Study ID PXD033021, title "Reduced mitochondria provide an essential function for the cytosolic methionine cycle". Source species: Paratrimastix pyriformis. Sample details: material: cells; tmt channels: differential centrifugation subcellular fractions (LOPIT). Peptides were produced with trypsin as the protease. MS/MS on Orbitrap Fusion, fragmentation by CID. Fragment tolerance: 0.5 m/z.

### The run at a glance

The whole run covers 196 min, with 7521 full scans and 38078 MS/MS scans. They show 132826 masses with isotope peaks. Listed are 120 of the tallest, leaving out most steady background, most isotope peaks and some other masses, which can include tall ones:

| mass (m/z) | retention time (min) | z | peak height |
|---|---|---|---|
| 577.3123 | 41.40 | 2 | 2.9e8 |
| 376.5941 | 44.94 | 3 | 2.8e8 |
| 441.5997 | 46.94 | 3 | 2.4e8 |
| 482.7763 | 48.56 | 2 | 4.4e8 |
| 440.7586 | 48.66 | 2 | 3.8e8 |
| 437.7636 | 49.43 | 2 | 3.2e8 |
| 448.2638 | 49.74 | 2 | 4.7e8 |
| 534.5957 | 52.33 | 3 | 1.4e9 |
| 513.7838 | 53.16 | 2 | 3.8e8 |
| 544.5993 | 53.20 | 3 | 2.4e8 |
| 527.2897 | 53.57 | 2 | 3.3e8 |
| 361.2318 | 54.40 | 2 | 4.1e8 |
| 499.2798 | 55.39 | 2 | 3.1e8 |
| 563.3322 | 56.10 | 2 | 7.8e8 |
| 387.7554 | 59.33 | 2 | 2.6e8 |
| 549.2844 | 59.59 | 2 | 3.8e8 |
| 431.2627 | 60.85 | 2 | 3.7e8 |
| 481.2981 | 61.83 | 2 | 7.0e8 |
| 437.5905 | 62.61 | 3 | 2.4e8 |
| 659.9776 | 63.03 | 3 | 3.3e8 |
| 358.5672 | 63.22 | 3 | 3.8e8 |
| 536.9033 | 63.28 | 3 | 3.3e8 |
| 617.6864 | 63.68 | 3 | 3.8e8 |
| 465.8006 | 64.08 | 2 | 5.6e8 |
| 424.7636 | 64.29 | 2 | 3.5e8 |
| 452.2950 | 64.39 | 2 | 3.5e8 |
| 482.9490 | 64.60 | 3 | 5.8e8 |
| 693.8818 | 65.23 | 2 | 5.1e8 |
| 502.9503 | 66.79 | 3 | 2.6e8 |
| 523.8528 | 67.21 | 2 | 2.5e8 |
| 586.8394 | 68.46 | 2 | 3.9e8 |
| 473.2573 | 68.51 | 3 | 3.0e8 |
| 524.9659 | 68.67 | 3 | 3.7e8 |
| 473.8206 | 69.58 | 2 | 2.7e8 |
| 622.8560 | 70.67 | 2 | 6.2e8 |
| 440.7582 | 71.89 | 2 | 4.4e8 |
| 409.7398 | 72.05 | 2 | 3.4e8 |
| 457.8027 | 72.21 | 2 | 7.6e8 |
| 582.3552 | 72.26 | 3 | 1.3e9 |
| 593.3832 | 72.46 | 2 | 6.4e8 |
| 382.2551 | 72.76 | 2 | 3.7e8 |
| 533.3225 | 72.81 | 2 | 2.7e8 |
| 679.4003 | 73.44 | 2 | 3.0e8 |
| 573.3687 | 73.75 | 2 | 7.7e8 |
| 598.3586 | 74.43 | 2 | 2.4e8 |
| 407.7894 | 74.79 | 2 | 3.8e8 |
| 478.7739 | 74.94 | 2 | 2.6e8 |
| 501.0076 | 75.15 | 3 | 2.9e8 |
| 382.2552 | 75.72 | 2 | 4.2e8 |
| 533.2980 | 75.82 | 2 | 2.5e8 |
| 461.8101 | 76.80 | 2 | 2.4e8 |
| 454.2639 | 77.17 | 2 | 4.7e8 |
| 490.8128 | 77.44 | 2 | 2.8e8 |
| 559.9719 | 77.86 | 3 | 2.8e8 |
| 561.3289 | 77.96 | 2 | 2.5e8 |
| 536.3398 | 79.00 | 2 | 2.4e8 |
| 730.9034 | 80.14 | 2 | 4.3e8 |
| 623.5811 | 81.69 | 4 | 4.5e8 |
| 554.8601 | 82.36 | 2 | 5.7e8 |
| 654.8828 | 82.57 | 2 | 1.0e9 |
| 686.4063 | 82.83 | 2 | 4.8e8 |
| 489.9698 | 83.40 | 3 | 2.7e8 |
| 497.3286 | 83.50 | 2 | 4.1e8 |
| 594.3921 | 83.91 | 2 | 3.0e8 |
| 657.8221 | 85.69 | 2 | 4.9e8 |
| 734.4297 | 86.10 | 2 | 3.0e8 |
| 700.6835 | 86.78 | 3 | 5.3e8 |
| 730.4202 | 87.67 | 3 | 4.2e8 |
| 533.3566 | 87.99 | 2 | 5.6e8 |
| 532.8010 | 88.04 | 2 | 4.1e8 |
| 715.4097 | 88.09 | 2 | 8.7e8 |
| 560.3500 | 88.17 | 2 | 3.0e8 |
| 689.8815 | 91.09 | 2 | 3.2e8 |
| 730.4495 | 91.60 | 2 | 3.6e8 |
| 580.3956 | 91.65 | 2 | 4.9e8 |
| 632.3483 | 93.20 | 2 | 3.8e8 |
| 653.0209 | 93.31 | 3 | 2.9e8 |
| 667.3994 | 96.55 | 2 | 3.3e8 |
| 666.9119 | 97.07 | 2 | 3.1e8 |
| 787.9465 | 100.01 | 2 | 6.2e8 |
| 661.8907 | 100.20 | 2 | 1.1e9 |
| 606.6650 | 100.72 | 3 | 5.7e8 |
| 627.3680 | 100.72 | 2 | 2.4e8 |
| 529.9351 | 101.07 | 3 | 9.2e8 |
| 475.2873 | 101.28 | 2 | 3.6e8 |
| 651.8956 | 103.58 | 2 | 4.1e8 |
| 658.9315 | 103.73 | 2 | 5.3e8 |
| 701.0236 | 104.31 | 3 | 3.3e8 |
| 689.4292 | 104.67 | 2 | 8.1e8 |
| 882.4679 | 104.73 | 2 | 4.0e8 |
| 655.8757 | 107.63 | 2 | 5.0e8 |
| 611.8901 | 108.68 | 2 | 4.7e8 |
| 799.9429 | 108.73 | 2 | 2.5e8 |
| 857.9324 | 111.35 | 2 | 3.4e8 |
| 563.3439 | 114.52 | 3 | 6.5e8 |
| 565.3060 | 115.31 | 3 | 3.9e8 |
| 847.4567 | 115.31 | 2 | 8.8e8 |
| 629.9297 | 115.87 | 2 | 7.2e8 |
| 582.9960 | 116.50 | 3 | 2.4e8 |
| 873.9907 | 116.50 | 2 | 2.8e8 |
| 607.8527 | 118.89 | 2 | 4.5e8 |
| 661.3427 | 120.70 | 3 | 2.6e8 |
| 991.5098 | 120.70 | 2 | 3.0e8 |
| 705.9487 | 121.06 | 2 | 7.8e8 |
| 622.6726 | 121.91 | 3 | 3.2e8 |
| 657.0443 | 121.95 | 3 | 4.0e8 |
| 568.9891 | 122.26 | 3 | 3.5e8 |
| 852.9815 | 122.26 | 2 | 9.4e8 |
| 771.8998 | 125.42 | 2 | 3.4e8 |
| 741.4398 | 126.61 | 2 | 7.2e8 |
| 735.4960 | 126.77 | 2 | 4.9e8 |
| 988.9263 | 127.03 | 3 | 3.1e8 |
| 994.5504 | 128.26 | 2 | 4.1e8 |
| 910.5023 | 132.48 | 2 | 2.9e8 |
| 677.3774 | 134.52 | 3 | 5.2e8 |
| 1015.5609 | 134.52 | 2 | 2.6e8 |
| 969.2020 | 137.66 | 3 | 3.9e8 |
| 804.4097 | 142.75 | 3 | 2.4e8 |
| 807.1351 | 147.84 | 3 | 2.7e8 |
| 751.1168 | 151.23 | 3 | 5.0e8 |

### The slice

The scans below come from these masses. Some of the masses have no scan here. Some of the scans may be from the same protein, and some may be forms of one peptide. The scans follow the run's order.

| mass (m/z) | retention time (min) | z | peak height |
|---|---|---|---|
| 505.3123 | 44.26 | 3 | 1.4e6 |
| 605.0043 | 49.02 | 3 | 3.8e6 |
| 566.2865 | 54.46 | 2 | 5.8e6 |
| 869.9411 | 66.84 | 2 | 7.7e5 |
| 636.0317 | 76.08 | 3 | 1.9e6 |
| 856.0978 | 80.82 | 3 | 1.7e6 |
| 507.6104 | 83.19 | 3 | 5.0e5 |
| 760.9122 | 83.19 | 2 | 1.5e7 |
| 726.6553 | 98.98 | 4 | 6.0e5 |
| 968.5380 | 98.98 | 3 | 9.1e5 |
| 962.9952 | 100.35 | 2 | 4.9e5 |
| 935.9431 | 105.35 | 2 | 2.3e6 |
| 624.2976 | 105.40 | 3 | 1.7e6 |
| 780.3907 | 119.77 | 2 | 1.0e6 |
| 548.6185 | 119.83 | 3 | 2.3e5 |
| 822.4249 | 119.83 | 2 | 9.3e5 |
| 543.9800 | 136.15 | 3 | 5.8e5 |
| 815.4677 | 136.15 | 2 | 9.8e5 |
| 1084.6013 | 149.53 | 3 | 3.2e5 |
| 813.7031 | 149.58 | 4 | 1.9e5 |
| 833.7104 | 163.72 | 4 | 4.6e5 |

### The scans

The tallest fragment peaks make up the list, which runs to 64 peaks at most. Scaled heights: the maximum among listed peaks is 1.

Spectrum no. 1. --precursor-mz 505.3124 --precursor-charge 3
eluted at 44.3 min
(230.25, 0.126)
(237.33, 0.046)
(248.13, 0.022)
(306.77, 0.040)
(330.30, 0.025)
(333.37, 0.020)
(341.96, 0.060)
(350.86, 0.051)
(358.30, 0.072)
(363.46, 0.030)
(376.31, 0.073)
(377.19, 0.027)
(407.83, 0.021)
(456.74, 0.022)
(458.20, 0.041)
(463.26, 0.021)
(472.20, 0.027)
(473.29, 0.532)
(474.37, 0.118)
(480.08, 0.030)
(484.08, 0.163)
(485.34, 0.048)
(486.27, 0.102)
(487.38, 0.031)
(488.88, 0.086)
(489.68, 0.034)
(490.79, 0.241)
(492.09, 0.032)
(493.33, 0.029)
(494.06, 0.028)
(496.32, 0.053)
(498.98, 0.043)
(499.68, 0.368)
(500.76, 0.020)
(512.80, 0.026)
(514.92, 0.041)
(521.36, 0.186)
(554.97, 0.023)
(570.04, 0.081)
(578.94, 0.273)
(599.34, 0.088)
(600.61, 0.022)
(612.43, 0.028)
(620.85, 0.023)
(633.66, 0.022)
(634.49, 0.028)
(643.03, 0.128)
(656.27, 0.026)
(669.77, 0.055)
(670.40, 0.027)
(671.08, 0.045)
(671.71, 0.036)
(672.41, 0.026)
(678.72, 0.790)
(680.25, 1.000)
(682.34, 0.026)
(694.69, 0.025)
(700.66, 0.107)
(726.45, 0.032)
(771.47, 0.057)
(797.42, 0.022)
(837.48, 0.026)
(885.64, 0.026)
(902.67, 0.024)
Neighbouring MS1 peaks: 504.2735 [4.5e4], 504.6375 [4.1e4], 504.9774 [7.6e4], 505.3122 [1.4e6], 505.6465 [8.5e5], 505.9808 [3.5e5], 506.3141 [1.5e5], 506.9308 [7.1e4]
Ion assignments: y1 (376.31), y2 (473.29), y5^2+ (407.83), y7^2+ (514.92), y8^2+ (578.94), b2 (486.27), b3 (599.34), b5 (771.47), b6 (885.64), b7^2+ (521.36), y3-NH3 (612.43), a1 (330.30), b8^2+ or y8-H2O^2+ (570.04), parent-H2O^3+ (499.68), y1 isotope (377.19), y2 isotope (474.37), b2 isotope (487.38)
Match: [TMT6plex]-QQLTANRPK[TMT6plex]
ID confidence: high

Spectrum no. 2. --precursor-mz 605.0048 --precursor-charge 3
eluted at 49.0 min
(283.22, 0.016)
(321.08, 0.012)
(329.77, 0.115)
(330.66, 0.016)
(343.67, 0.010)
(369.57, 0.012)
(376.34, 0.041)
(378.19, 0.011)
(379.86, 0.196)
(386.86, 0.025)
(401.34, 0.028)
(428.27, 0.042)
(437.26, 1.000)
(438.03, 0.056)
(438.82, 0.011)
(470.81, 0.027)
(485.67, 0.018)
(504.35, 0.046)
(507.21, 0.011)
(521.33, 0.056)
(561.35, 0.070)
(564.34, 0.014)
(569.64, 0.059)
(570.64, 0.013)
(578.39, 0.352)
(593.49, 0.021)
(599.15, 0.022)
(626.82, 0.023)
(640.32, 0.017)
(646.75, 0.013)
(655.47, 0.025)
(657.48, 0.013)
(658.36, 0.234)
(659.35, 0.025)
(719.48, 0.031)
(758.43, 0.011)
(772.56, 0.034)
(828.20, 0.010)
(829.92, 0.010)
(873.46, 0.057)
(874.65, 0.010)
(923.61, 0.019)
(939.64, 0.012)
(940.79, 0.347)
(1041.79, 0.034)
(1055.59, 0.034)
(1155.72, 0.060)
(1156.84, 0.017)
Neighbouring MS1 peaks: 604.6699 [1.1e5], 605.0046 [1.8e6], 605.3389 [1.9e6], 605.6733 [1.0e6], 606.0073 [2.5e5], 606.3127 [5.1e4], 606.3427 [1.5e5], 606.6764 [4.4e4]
Ion assignments: y1 (376.34), y2 (504.35), y3 (561.35), y4 (658.36), y4^2+ (329.77), y5 (772.56), y5^2+ (386.86), y7 (940.79), y7^2+ (470.81), y8 (1055.59), b5^2+ (379.86), b6 (873.46), b6^2+ (437.26), b8 (1041.79), b8^2+ (521.33), b9 (1155.72), b9^2+ (578.39), b10^2+ (626.82), b11^2+ (655.47), b12^2+ (719.48), b6-H2O^2+ (428.27), parent-H2O^3+ (599.15), y4 isotope (659.35), b6 isotope (874.65), b9 isotope (1156.84)
Match: [TMT6plex]-RVSADDPANPGQK[TMT6plex]
ID confidence: high

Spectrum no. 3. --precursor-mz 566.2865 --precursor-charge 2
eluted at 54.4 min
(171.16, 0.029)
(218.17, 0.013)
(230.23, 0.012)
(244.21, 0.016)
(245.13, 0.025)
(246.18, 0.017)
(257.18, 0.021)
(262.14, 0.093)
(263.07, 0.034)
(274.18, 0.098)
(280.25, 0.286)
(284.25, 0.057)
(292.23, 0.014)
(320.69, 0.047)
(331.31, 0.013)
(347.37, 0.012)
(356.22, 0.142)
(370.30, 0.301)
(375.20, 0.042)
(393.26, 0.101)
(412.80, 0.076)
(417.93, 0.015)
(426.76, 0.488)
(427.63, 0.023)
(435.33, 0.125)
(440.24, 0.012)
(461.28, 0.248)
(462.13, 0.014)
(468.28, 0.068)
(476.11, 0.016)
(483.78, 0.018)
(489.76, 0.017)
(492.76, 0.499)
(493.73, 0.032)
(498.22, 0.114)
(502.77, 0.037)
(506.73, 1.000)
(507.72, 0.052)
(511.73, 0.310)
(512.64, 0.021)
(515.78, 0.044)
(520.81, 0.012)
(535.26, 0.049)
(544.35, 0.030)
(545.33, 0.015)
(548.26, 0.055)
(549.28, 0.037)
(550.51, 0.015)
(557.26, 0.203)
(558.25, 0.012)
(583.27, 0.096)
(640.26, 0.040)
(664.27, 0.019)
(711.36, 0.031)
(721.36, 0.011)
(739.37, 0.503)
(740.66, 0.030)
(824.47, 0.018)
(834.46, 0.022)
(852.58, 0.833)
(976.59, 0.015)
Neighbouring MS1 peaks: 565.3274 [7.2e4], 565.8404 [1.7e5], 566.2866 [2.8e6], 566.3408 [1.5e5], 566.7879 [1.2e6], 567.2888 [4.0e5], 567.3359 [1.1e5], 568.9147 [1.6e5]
Ion assignments: y2 (280.25), y3 (393.26), b2 (468.28), b3 (583.27), b4 (640.26), b5 (739.37), b5^2+ (370.30), b6 (852.58), b6^2+ (426.76), b7^2+ (506.73), y2-H2O (262.14), y3-H2O (375.20), b6-H2O (834.46), a5 (711.36), parent-H2O^2+ (557.26)
Match: [TMT6plex]-THDGVLC[Carbamidomethyl]T
ID confidence: high

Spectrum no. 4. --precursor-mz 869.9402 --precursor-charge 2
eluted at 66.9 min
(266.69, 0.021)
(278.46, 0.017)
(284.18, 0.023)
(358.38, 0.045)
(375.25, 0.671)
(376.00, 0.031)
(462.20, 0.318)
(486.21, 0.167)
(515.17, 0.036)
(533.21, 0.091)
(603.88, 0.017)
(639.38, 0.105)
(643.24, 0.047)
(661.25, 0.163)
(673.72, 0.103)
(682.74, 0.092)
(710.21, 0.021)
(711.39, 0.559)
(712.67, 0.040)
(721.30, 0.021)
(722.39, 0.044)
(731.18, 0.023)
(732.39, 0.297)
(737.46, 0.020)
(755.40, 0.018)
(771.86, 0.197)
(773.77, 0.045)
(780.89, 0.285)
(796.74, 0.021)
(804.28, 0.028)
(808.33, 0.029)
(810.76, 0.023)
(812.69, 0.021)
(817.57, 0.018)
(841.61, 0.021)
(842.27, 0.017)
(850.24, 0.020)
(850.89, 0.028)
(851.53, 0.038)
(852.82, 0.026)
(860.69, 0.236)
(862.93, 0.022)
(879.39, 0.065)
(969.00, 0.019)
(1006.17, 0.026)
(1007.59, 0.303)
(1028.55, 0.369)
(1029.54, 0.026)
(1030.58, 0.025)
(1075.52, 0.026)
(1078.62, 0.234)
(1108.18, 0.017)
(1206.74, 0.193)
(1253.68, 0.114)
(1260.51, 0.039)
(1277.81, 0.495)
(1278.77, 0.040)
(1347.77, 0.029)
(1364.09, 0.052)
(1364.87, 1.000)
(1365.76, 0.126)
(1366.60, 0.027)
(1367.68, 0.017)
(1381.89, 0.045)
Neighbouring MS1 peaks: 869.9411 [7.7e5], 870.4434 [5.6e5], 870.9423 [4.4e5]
Ion assignments: y3 (375.25), y4 (462.20), y5 (533.21), y6 (661.25), y7 (732.39), y10 (1028.55), y12 (1253.68), y13 (1381.89), b1 (358.38), b2 (486.21), b4 (711.39), b5 (808.33), b6 (879.39), b7 (1007.59), b8 (1078.62), b9 (1206.74), b10 (1277.81), b11 (1364.87), y5-H2O (515.17), y6-H2O (643.24), b11-NH3 (1347.77), a6 (851.53), y10 isotope (1029.54), b10 isotope (1278.77), b11 isotope (1365.76)
Match: [TMT6plex]-QQPQPAQAQASPVC[Carbamidomethyl]
ID confidence: high

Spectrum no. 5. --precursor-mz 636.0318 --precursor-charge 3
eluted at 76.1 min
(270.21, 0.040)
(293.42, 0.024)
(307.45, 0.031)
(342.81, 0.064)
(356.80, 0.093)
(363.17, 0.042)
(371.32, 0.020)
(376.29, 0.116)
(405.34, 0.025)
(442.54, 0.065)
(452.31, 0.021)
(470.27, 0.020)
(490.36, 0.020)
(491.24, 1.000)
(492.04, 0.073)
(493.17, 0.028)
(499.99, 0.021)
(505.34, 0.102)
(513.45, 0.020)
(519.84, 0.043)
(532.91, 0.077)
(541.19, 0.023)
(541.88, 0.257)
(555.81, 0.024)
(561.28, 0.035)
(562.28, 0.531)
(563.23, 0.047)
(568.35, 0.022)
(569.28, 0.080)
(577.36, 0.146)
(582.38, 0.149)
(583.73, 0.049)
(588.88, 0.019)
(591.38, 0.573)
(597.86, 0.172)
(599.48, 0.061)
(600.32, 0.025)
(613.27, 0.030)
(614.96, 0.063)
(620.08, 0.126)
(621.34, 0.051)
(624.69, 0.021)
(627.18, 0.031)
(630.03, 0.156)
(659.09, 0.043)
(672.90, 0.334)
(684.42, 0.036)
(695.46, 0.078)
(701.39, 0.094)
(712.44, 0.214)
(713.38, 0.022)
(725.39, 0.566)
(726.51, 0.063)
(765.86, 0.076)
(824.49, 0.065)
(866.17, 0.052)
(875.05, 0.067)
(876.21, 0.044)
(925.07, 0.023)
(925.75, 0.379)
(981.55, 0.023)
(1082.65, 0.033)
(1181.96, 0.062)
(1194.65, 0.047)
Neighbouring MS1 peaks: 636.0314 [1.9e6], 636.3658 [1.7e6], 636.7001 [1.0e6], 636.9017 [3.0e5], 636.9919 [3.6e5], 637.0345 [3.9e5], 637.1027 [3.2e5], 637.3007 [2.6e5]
Ion assignments: y1 (376.29), y2 (505.34), y3 (562.28), y4 (725.39), y4^2+ (363.17), y5 (824.49), y9 (1194.65), y9^2+ (597.86), b4 (712.44), b4^2+ (356.80), b5^2+ (405.34), b7 (981.55), b7^2+ (491.24), b8 (1082.65), b8^2+ (541.88), b9^2+ (591.38), b10^2+ (672.90), b11^2+ (701.39), b12^2+ (765.86), b9-H2O^2+ (582.38), parent-H2O^3+ (630.03), y3 isotope (563.23), b4 isotope (713.38), y4 isotope (726.51)
Match: [TMT6plex]-RNLVPGDTVYGEK[TMT6plex]
ID confidence: high

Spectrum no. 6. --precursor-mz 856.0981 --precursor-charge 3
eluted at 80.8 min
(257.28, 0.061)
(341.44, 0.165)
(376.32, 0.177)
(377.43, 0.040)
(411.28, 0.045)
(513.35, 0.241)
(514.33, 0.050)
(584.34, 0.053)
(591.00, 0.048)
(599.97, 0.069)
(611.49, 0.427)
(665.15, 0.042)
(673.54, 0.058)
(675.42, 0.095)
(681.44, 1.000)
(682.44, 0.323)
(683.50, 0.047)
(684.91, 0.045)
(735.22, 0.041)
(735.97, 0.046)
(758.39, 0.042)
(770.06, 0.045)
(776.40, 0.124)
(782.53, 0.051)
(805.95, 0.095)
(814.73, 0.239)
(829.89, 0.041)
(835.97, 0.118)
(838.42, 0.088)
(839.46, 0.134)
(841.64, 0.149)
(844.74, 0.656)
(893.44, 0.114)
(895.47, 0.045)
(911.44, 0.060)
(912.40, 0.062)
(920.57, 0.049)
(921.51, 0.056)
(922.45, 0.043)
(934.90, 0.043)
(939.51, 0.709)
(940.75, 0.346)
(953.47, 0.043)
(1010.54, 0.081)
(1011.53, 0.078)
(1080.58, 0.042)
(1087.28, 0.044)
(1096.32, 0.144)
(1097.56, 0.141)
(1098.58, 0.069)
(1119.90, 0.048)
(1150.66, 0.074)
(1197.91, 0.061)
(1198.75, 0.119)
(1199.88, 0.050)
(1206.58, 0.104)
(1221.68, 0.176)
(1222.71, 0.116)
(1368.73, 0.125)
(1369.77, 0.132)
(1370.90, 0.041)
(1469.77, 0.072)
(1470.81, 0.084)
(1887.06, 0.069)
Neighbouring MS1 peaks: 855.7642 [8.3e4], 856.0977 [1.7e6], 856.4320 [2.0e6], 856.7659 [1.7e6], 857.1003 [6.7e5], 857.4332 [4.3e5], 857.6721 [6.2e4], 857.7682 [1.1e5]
Ion assignments: y1 (376.32), y2 (513.35), y2^2+ (257.28), y3 (584.34), y4 (681.44), y4^2+ (341.44), y5 (782.53), y6 (839.46), y7 (953.47), y8 (1010.54), y10 (1198.75), y10^2+ (599.97), y11^2+ (673.54), y14^2+ (814.73), b4 (675.42), b5 (776.40), b6 (939.51), b8 (1150.66), b9 (1221.68), b9^2+ (611.49), b10 (1368.73), b10^2+ (684.91), b11 (1469.77), b19^2+ (1096.32), y9-NH3 (1080.58), y10-H2O^2+ (591.00), b5-H2O (758.39), b6-H2O (921.51), b12-H2O^2+ (770.06), b19-H2O^2+ (1087.28), y1 isotope (377.43), y2 isotope (514.33), y4 isotope (682.44), y10 isotope (1199.88), b9 isotope (1222.71), b10 isotope (1369.77)
Match: [TMT6plex]-VGC[Carbamidomethyl]ETYPNAFTSGNGTPAHK[TMT6plex]
ID confidence: high

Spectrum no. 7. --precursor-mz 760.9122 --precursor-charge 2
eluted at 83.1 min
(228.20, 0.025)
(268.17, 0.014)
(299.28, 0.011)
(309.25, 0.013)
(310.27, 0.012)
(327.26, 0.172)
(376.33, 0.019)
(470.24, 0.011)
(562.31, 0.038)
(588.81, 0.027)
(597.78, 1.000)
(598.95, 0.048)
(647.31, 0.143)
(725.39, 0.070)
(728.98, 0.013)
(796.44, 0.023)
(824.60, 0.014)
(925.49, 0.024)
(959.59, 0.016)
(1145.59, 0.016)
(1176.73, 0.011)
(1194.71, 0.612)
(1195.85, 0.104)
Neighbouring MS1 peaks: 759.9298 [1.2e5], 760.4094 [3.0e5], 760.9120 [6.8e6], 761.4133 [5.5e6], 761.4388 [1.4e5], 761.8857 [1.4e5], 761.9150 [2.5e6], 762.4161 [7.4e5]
Relative to scan 5, this peptide measures about 385.26 Da lighter. Recurring here: scan 5's y1, y3, y4, y5, y9 and y9^2+. Shifted by that mass: that scan's b4 to 327.26 (b3 here).
Ion assignments: y1 (376.33), y3 (562.31), y4 (725.39), y5 (824.60), y6 (925.49), y9 (1194.71), y9^2+ (597.78), y10^2+ (647.31), b2 (228.20), b3 (327.26), b8 (796.44), b9 (959.59), b11 (1145.59), y9-H2O^2+ (588.81), b3-H2O (309.25), a3 (299.28), y9 isotope (1195.85)
Match: NLVPGDTVYGEK[TMT6plex]
ID confidence: high

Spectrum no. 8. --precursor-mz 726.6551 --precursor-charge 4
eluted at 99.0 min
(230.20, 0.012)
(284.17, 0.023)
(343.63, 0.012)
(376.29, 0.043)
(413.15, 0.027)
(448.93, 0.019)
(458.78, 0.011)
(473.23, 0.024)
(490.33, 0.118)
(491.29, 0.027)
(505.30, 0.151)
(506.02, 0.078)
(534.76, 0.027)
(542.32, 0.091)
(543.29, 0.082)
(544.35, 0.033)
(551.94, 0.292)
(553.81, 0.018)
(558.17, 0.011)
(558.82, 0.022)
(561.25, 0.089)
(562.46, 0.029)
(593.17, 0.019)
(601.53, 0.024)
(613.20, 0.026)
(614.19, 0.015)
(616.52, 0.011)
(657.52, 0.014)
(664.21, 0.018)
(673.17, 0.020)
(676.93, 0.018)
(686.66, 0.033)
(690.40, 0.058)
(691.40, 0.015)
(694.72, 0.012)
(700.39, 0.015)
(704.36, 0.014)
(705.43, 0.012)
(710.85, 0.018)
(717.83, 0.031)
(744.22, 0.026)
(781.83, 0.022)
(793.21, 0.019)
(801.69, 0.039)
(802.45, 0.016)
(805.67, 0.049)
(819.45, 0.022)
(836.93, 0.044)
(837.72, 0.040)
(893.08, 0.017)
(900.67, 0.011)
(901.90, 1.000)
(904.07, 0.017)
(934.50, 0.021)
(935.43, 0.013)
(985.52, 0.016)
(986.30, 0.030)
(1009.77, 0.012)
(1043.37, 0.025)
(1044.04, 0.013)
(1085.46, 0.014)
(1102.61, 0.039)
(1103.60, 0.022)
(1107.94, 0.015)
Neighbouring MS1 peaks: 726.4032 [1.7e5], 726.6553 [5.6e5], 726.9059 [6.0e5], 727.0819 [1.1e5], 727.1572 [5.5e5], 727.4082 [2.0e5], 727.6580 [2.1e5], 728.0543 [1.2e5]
Ion assignments: y1 (376.29), y2 (490.33), y3 (561.25), y4 (690.40), y5 (819.45), y6 (934.50), y8 (1102.61), y8^2+ (551.94), b5^2+ (505.30), b10^2+ (744.22), b11^2+ (801.69), b12^2+ (836.93), b13^2+ (901.90), b16^2+ (1043.37), y2-NH3 (473.23), y2 isotope (491.29), y4 isotope (691.40), y6 isotope (935.43), y8 isotope (1103.60)
Match: [TMT6plex]-VK[TMT6plex]PILPPPADDAEPADEEANK[TMT6plex]
ID confidence: high

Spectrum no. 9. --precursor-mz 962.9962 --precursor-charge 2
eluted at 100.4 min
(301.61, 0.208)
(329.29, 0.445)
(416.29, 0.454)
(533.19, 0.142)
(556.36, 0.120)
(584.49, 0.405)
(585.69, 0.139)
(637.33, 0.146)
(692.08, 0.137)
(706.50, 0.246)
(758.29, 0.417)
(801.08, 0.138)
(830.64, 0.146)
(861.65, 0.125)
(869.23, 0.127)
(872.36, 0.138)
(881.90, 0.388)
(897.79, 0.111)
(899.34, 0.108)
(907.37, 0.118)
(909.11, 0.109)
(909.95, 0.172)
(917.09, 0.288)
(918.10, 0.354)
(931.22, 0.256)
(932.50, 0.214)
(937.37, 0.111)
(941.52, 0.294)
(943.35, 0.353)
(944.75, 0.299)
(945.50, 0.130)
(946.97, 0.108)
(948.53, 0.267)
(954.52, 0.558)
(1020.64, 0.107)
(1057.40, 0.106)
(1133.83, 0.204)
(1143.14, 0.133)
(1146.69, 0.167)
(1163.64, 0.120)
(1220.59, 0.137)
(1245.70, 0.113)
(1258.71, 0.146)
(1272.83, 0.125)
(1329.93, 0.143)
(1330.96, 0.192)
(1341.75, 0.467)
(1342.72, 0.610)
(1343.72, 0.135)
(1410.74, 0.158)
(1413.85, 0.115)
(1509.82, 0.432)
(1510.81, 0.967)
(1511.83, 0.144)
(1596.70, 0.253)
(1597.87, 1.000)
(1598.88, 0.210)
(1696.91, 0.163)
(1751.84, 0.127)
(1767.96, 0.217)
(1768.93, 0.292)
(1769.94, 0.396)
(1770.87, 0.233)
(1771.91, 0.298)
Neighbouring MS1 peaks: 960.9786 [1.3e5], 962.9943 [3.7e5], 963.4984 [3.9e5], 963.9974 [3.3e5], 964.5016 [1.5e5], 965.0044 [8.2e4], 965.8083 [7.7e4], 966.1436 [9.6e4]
Ion assignments: y7 (943.35), y11 (1341.75), y13 (1509.82), y14 (1596.70), b1 (329.29), b2 (416.29), b4 (584.49), b10 (1258.71), b11 (1329.93), a4 (556.36)
Match: [TMT6plex]-VSPAPSTLYLAC[Carbamidomethyl]C[Carbamidomethyl]TR
ID confidence: high

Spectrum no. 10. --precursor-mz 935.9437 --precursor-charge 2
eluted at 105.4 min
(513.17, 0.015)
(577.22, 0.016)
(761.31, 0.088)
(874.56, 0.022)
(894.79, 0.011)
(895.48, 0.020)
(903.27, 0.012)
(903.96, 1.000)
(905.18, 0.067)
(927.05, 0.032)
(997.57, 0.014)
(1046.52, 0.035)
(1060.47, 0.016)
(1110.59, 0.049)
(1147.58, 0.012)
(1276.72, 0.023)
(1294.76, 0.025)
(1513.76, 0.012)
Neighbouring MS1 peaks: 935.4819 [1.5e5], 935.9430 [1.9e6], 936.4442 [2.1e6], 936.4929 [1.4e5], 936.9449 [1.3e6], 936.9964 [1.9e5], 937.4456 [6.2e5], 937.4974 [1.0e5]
Ion assignments: y5 (577.22), y9 (1110.59), b4 (761.31), b5 (874.56), b6 (1060.47), b7 (1147.58), b8 (1294.76), b8-H2O (1276.72), parent-H2O^2+ (927.05)
Match: [TMT6plex]-QC[Carbamidomethyl]QDIWSFPM[Oxidation]TGR
ID confidence: high

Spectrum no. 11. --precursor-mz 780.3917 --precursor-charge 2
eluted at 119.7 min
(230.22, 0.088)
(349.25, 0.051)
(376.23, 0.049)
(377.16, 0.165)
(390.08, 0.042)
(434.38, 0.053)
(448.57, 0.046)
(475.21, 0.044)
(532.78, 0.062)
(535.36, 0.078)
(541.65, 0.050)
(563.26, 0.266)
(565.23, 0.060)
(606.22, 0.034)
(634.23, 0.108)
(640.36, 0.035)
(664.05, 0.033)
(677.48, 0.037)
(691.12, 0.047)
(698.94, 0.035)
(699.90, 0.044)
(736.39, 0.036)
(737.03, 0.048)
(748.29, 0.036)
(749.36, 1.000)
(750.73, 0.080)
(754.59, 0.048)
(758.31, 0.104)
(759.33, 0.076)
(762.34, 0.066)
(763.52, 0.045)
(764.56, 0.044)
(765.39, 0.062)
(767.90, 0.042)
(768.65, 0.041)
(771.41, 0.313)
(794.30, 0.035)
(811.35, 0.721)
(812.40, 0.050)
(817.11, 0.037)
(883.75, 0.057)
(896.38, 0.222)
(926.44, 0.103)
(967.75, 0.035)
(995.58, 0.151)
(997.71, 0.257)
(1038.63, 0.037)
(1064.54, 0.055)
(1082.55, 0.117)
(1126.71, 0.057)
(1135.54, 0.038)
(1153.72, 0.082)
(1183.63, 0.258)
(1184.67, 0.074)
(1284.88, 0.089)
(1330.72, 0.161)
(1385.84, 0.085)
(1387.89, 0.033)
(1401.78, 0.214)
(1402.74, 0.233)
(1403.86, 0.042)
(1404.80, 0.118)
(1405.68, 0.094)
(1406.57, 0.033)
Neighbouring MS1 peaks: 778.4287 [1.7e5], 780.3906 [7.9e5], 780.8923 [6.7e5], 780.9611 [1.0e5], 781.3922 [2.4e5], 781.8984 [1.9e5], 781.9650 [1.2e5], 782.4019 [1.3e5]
Ion assignments: y5 (565.23), y7 (811.35), y8 (926.44), y9 (997.71), y10 (1126.71), y11 (1183.63), b1 (377.16), b2 (434.38), b3 (563.26), b4 (634.23), b5 (749.36), b6 (896.38), b7 (995.58), b8 (1082.55), b9 (1153.72), b11 (1385.84), y7-NH3 (794.30), b8-H2O (1064.54), b9-H2O (1135.54), a1 (349.25), a3 (535.36), a4 (606.22), parent-H2O^2+ (771.41), y7 isotope (812.40), y11 isotope (1184.67)
Match: [TMT6plex]-FGEADFVSAMTR
ID confidence: high

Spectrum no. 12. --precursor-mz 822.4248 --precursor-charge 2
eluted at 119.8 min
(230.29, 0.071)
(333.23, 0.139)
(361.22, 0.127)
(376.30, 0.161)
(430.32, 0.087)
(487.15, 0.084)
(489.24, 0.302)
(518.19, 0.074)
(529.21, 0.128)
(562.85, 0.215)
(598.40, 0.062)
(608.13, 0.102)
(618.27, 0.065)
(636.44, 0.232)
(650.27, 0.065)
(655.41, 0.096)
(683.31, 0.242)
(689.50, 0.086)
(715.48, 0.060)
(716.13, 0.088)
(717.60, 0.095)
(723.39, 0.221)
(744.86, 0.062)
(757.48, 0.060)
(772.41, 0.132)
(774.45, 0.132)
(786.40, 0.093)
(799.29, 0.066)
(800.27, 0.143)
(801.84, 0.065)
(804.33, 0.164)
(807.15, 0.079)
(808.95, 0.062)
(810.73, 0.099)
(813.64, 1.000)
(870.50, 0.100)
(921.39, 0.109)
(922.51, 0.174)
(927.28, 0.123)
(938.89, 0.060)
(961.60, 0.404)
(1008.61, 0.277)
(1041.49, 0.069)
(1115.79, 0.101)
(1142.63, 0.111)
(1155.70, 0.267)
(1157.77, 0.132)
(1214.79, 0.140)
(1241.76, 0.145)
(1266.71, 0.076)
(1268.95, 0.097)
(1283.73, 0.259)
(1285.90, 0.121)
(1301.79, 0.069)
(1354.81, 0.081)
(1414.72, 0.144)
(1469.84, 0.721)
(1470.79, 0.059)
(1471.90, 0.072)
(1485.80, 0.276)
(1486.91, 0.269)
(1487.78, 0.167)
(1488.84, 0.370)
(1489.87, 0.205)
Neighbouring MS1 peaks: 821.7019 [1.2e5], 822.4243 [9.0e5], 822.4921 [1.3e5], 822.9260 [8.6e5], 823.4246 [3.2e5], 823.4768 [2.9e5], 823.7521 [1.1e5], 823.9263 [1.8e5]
Ion assignments: y6 (717.60), y7 (774.45), y9 (1008.61), y10 (1155.70), y11 (1283.73), b1 (361.22), b2 (489.24), b3 (636.44), b4 (723.39), b5 (870.50), b7 (1041.49), b8 (1142.63), b9 (1241.76), b10 (1354.81), b11 (1469.84), y7-NH3 (757.48), y11-NH3 (1266.71), b3-H2O (618.27), a1 (333.23), parent-H2O^2+ (813.64), b11 isotope (1470.79)
Match: [TMT6plex]-MQFSFGNTVLDR
ID confidence: high

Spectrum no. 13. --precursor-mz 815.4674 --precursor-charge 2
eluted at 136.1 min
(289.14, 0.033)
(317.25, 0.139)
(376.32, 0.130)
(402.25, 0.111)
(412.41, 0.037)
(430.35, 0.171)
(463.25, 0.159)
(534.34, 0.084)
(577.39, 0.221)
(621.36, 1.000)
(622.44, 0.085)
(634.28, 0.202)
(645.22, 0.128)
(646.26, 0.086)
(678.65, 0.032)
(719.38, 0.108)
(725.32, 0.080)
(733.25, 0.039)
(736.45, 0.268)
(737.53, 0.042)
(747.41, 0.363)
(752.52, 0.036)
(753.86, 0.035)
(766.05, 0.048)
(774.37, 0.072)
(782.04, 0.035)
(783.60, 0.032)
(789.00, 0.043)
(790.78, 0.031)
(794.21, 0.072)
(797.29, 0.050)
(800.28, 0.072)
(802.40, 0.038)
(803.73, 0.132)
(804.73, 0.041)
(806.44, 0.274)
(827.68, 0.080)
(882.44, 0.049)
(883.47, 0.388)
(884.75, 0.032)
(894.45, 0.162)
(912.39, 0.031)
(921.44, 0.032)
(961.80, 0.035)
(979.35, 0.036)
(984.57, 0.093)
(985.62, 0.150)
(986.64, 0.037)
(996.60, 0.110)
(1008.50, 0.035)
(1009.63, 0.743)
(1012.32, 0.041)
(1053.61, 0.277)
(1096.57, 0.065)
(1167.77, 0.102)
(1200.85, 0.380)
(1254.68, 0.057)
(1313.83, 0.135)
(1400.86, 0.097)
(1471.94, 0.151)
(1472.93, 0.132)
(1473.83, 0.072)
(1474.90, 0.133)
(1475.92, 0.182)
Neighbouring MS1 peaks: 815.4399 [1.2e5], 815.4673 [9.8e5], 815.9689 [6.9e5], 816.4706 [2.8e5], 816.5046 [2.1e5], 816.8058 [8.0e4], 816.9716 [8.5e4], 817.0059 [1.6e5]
Ion assignments: y1 (376.32), y2 (463.25), y3 (534.34), y4 (621.36), y5 (736.45), y6 (883.47), y7 (996.60), y8 (1053.61), y9 (1200.85), y10 (1313.83), b1 (317.25), b2 (430.35), b3 (577.39), b4 (634.28), b5 (747.41), b6 (894.45), b7 (1009.63), b8 (1096.57), b9 (1167.77), b10 (1254.68), y5-NH3 (719.38), b2-H2O (412.41), a1 (289.14), a2 (402.25), parent-H2O^2+ (806.44), y4 isotope (622.44), y5 isotope (737.53)
Match: [TMT6plex]-SIFGIFDSASK[TMT6plex]
ID confidence: high

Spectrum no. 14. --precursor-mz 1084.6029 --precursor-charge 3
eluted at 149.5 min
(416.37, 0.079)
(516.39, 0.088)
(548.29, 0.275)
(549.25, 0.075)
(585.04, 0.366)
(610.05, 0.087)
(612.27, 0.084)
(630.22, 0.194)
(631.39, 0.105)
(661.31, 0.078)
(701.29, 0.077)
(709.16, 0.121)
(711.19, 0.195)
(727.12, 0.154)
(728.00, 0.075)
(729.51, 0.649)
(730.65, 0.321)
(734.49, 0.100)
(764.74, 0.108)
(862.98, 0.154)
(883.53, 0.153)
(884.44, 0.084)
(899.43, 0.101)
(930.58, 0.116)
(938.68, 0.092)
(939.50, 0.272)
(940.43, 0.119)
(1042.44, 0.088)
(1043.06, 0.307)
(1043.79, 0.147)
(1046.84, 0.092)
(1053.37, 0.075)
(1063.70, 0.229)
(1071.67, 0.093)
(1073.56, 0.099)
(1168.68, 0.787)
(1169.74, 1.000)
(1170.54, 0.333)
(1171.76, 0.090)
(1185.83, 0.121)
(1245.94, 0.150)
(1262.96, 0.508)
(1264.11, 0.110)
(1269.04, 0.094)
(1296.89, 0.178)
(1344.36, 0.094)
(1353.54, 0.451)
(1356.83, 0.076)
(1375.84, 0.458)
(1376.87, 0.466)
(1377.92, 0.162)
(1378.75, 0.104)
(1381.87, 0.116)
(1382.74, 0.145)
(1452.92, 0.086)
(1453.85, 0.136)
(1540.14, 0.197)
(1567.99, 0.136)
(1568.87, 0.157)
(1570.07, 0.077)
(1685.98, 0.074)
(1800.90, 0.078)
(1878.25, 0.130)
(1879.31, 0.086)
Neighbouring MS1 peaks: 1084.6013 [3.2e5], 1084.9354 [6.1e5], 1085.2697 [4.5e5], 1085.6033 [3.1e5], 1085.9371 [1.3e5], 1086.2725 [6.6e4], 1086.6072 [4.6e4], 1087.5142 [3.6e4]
Ion assignments: y4 (548.29), y5 (661.31), y7 (899.43), y9 (1071.67), y10 (1168.68), y10^2+ (585.04), y12 (1381.87), y13 (1452.92), y13^2+ (727.12), y17^2+ (939.50), b2 (416.37), b5 (729.51), b7 (883.53), b11 (1375.84), b18^2+ (1043.06), b22^2+ (1245.94), y14 or b13-H2O (1567.99), y4 isotope (549.25), b5 isotope (730.65), b7 isotope (884.44), b11 isotope (1376.87)
Match: [TMT6plex]-VSLTVPGYDTLPLVDANVPATHTLPLYR
ID confidence: high

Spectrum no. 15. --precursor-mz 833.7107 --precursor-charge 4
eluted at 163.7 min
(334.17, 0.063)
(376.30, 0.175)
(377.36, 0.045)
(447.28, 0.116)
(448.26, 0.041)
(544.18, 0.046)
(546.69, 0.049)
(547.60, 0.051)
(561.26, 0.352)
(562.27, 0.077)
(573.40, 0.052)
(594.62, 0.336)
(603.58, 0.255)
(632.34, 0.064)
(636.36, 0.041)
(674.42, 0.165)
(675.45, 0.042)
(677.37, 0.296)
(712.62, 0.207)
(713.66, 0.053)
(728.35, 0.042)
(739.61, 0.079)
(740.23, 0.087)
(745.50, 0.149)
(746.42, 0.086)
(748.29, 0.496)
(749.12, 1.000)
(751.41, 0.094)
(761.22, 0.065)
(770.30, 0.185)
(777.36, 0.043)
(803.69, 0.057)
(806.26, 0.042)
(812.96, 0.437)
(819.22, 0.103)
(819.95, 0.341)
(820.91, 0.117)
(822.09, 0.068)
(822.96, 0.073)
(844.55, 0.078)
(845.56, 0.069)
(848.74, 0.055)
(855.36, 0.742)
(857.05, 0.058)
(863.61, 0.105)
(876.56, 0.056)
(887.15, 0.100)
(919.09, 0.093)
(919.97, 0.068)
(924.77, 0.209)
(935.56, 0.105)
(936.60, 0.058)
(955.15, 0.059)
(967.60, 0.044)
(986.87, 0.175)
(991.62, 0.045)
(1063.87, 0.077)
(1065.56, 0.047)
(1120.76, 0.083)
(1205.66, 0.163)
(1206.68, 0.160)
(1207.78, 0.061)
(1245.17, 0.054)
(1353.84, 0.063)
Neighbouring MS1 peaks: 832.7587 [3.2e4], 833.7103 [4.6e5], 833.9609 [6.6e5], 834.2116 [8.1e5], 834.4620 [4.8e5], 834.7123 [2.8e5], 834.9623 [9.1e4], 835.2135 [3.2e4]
Ion assignments: y1 (376.30), y2 (447.28), y3 (561.26), y4 (674.42), y5 (745.50), y6 (844.55), y12^2+ (748.29), y13^2+ (812.96), y16^2+ (955.15), y19^2+ (1120.76), b3 (573.40), b5 (777.36), b6 (876.56), b7 (991.62), b9 (1205.66), b9^2+ (603.58), b11^2+ (712.62), b14^2+ (855.36), b15^2+ (919.09), b16^2+ (967.60), y1 isotope (377.36), y2 isotope (448.26), y3 isotope (562.27), y4 isotope (675.45), y5 isotope (746.42)
Match: [TMT6plex]-MLVGM[Oxidation]VDTIFADVAQPNQAQIVAINAK[TMT6plex]
ID confidence: low
Runners-up: [TMT6plex]-M[Oxidation]LVGMVDTIFADVAQPNQAQIVAINAK[TMT6plex] [low]
Positional isomers that this scan does not fully resolve.

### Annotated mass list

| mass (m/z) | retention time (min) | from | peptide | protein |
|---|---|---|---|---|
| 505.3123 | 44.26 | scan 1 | [TMT6plex]-QQLTANRPK[TMT6plex] | Vacuolar protein sorting-associated protein 13a (A0ABQ8UEC9) |
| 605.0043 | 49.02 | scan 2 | [TMT6plex]-RVSADDPANPGQK[TMT6plex] | rRNA 2'-O-methyltransferase fibrillarin (A0ABQ8UQ75) |
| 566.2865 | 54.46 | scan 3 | [TMT6plex]-THDGVLC[Carbamidomethyl]T | Beta-alanine synthase (A0ABQ8UCJ0) |
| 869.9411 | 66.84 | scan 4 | [TMT6plex]-QQPQPAQAQASPVC[Carbamidomethyl] | Beta-alanine synthase (A0ABQ8UCJ0) |
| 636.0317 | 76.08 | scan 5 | [TMT6plex]-RNLVPGDTVYGEK[TMT6plex] | rRNA 2'-O-methyltransferase fibrillarin (A0ABQ8UQ75) |
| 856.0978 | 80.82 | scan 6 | [TMT6plex]-VGC[Carbamidomethyl]ETYPNAFTSGNGTPAHK[TMT6plex] | Beta-alanine synthase (A0ABQ8UCJ0) |
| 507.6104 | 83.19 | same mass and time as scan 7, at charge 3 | NLVPGDTVYGEK[TMT6plex] | rRNA 2'-O-methyltransferase fibrillarin (A0ABQ8UQ75) |
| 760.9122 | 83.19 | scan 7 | NLVPGDTVYGEK[TMT6plex] | rRNA 2'-O-methyltransferase fibrillarin (A0ABQ8UQ75) |
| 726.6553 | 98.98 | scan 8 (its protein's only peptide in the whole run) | [TMT6plex]-VK[TMT6plex]PILPPPADDAEPADEEANK[TMT6plex] | Uncharacterized protein (A0ABQ8U8L8) (rests on one peptide) |
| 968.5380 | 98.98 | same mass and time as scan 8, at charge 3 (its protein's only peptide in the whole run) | [TMT6plex]-VK[TMT6plex]PILPPPADDAEPADEEANK[TMT6plex] | Uncharacterized protein (A0ABQ8U8L8) (rests on one peptide) |
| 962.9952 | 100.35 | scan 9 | [TMT6plex]-VSPAPSTLYLAC[Carbamidomethyl]C[Carbamidomethyl]TR | Vacuolar protein sorting-associated protein 13a (A0ABQ8UEC9) |
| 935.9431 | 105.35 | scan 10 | [TMT6plex]-QC[Carbamidomethyl]QDIWSFPM[Oxidation]TGR | Beta-alanine synthase (A0ABQ8UCJ0) |
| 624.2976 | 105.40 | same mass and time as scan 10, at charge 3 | [TMT6plex]-QC[Carbamidomethyl]QDIWSFPM[Oxidation]TGR | Beta-alanine synthase (A0ABQ8UCJ0) |
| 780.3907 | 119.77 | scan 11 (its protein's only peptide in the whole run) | [TMT6plex]-FGEADFVSAMTR | ditrans,polycis-polyprenyl diphosphate synthase [(2E,6E)-farnesyldiphosphate specific] (A0ABQ8URB2) (rests on one peptide) |
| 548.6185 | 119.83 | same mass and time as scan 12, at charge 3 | [TMT6plex]-MQFSFGNTVLDR | Vacuolar protein sorting-associated protein 13a (A0ABQ8UEC9) |
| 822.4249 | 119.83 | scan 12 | [TMT6plex]-MQFSFGNTVLDR | Vacuolar protein sorting-associated protein 13a (A0ABQ8UEC9) |
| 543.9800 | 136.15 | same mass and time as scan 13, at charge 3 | [TMT6plex]-SIFGIFDSASK[TMT6plex] | Vacuolar protein sorting-associated protein 13a (A0ABQ8UEC9) |
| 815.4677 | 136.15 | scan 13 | [TMT6plex]-SIFGIFDSASK[TMT6plex] | Vacuolar protein sorting-associated protein 13a (A0ABQ8UEC9) |
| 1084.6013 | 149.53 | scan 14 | [TMT6plex]-VSLTVPGYDTLPLVDANVPATHTLPLYR | Vacuolar protein sorting-associated protein 13a (A0ABQ8UEC9) |
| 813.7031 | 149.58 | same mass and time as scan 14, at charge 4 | [TMT6plex]-VSLTVPGYDTLPLVDANVPATHTLPLYR | Vacuolar protein sorting-associated protein 13a (A0ABQ8UEC9) |
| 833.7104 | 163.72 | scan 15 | [TMT6plex]-MLVGM[Oxidation]VDTIFADVAQPNQAQIVAINAK[TMT6plex] (site uncertain) | rRNA 2'-O-methyltransferase fibrillarin (A0ABQ8UQ75) |

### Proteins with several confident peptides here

- Scans 1, 9, 12, 13 and 14: 5 peptides of Vacuolar protein sorting-associated protein 13a (PAPYR_9288, A0ABQ8UEC9). These scans cover residues 639-666, 855-869, 1527-1538, 2152-2162 and 2185-2193 of its 2468 residues.
- Scans 2, 5, 7 and 15: 4 peptides of rRNA 2'-O-methyltransferase fibrillarin (PAPYR_3237, A0ABQ8UQ75). These scans cover residues 96-121 and 215-241 of its 317 residues.
- Scans 3, 4, 6 and 10: 4 peptides of Beta-alanine synthase (PAPYR_7641, A0ABQ8UCJ0). These scans cover residues 292-311, 336-343, 352-364 and 396-409 of its 410 residues.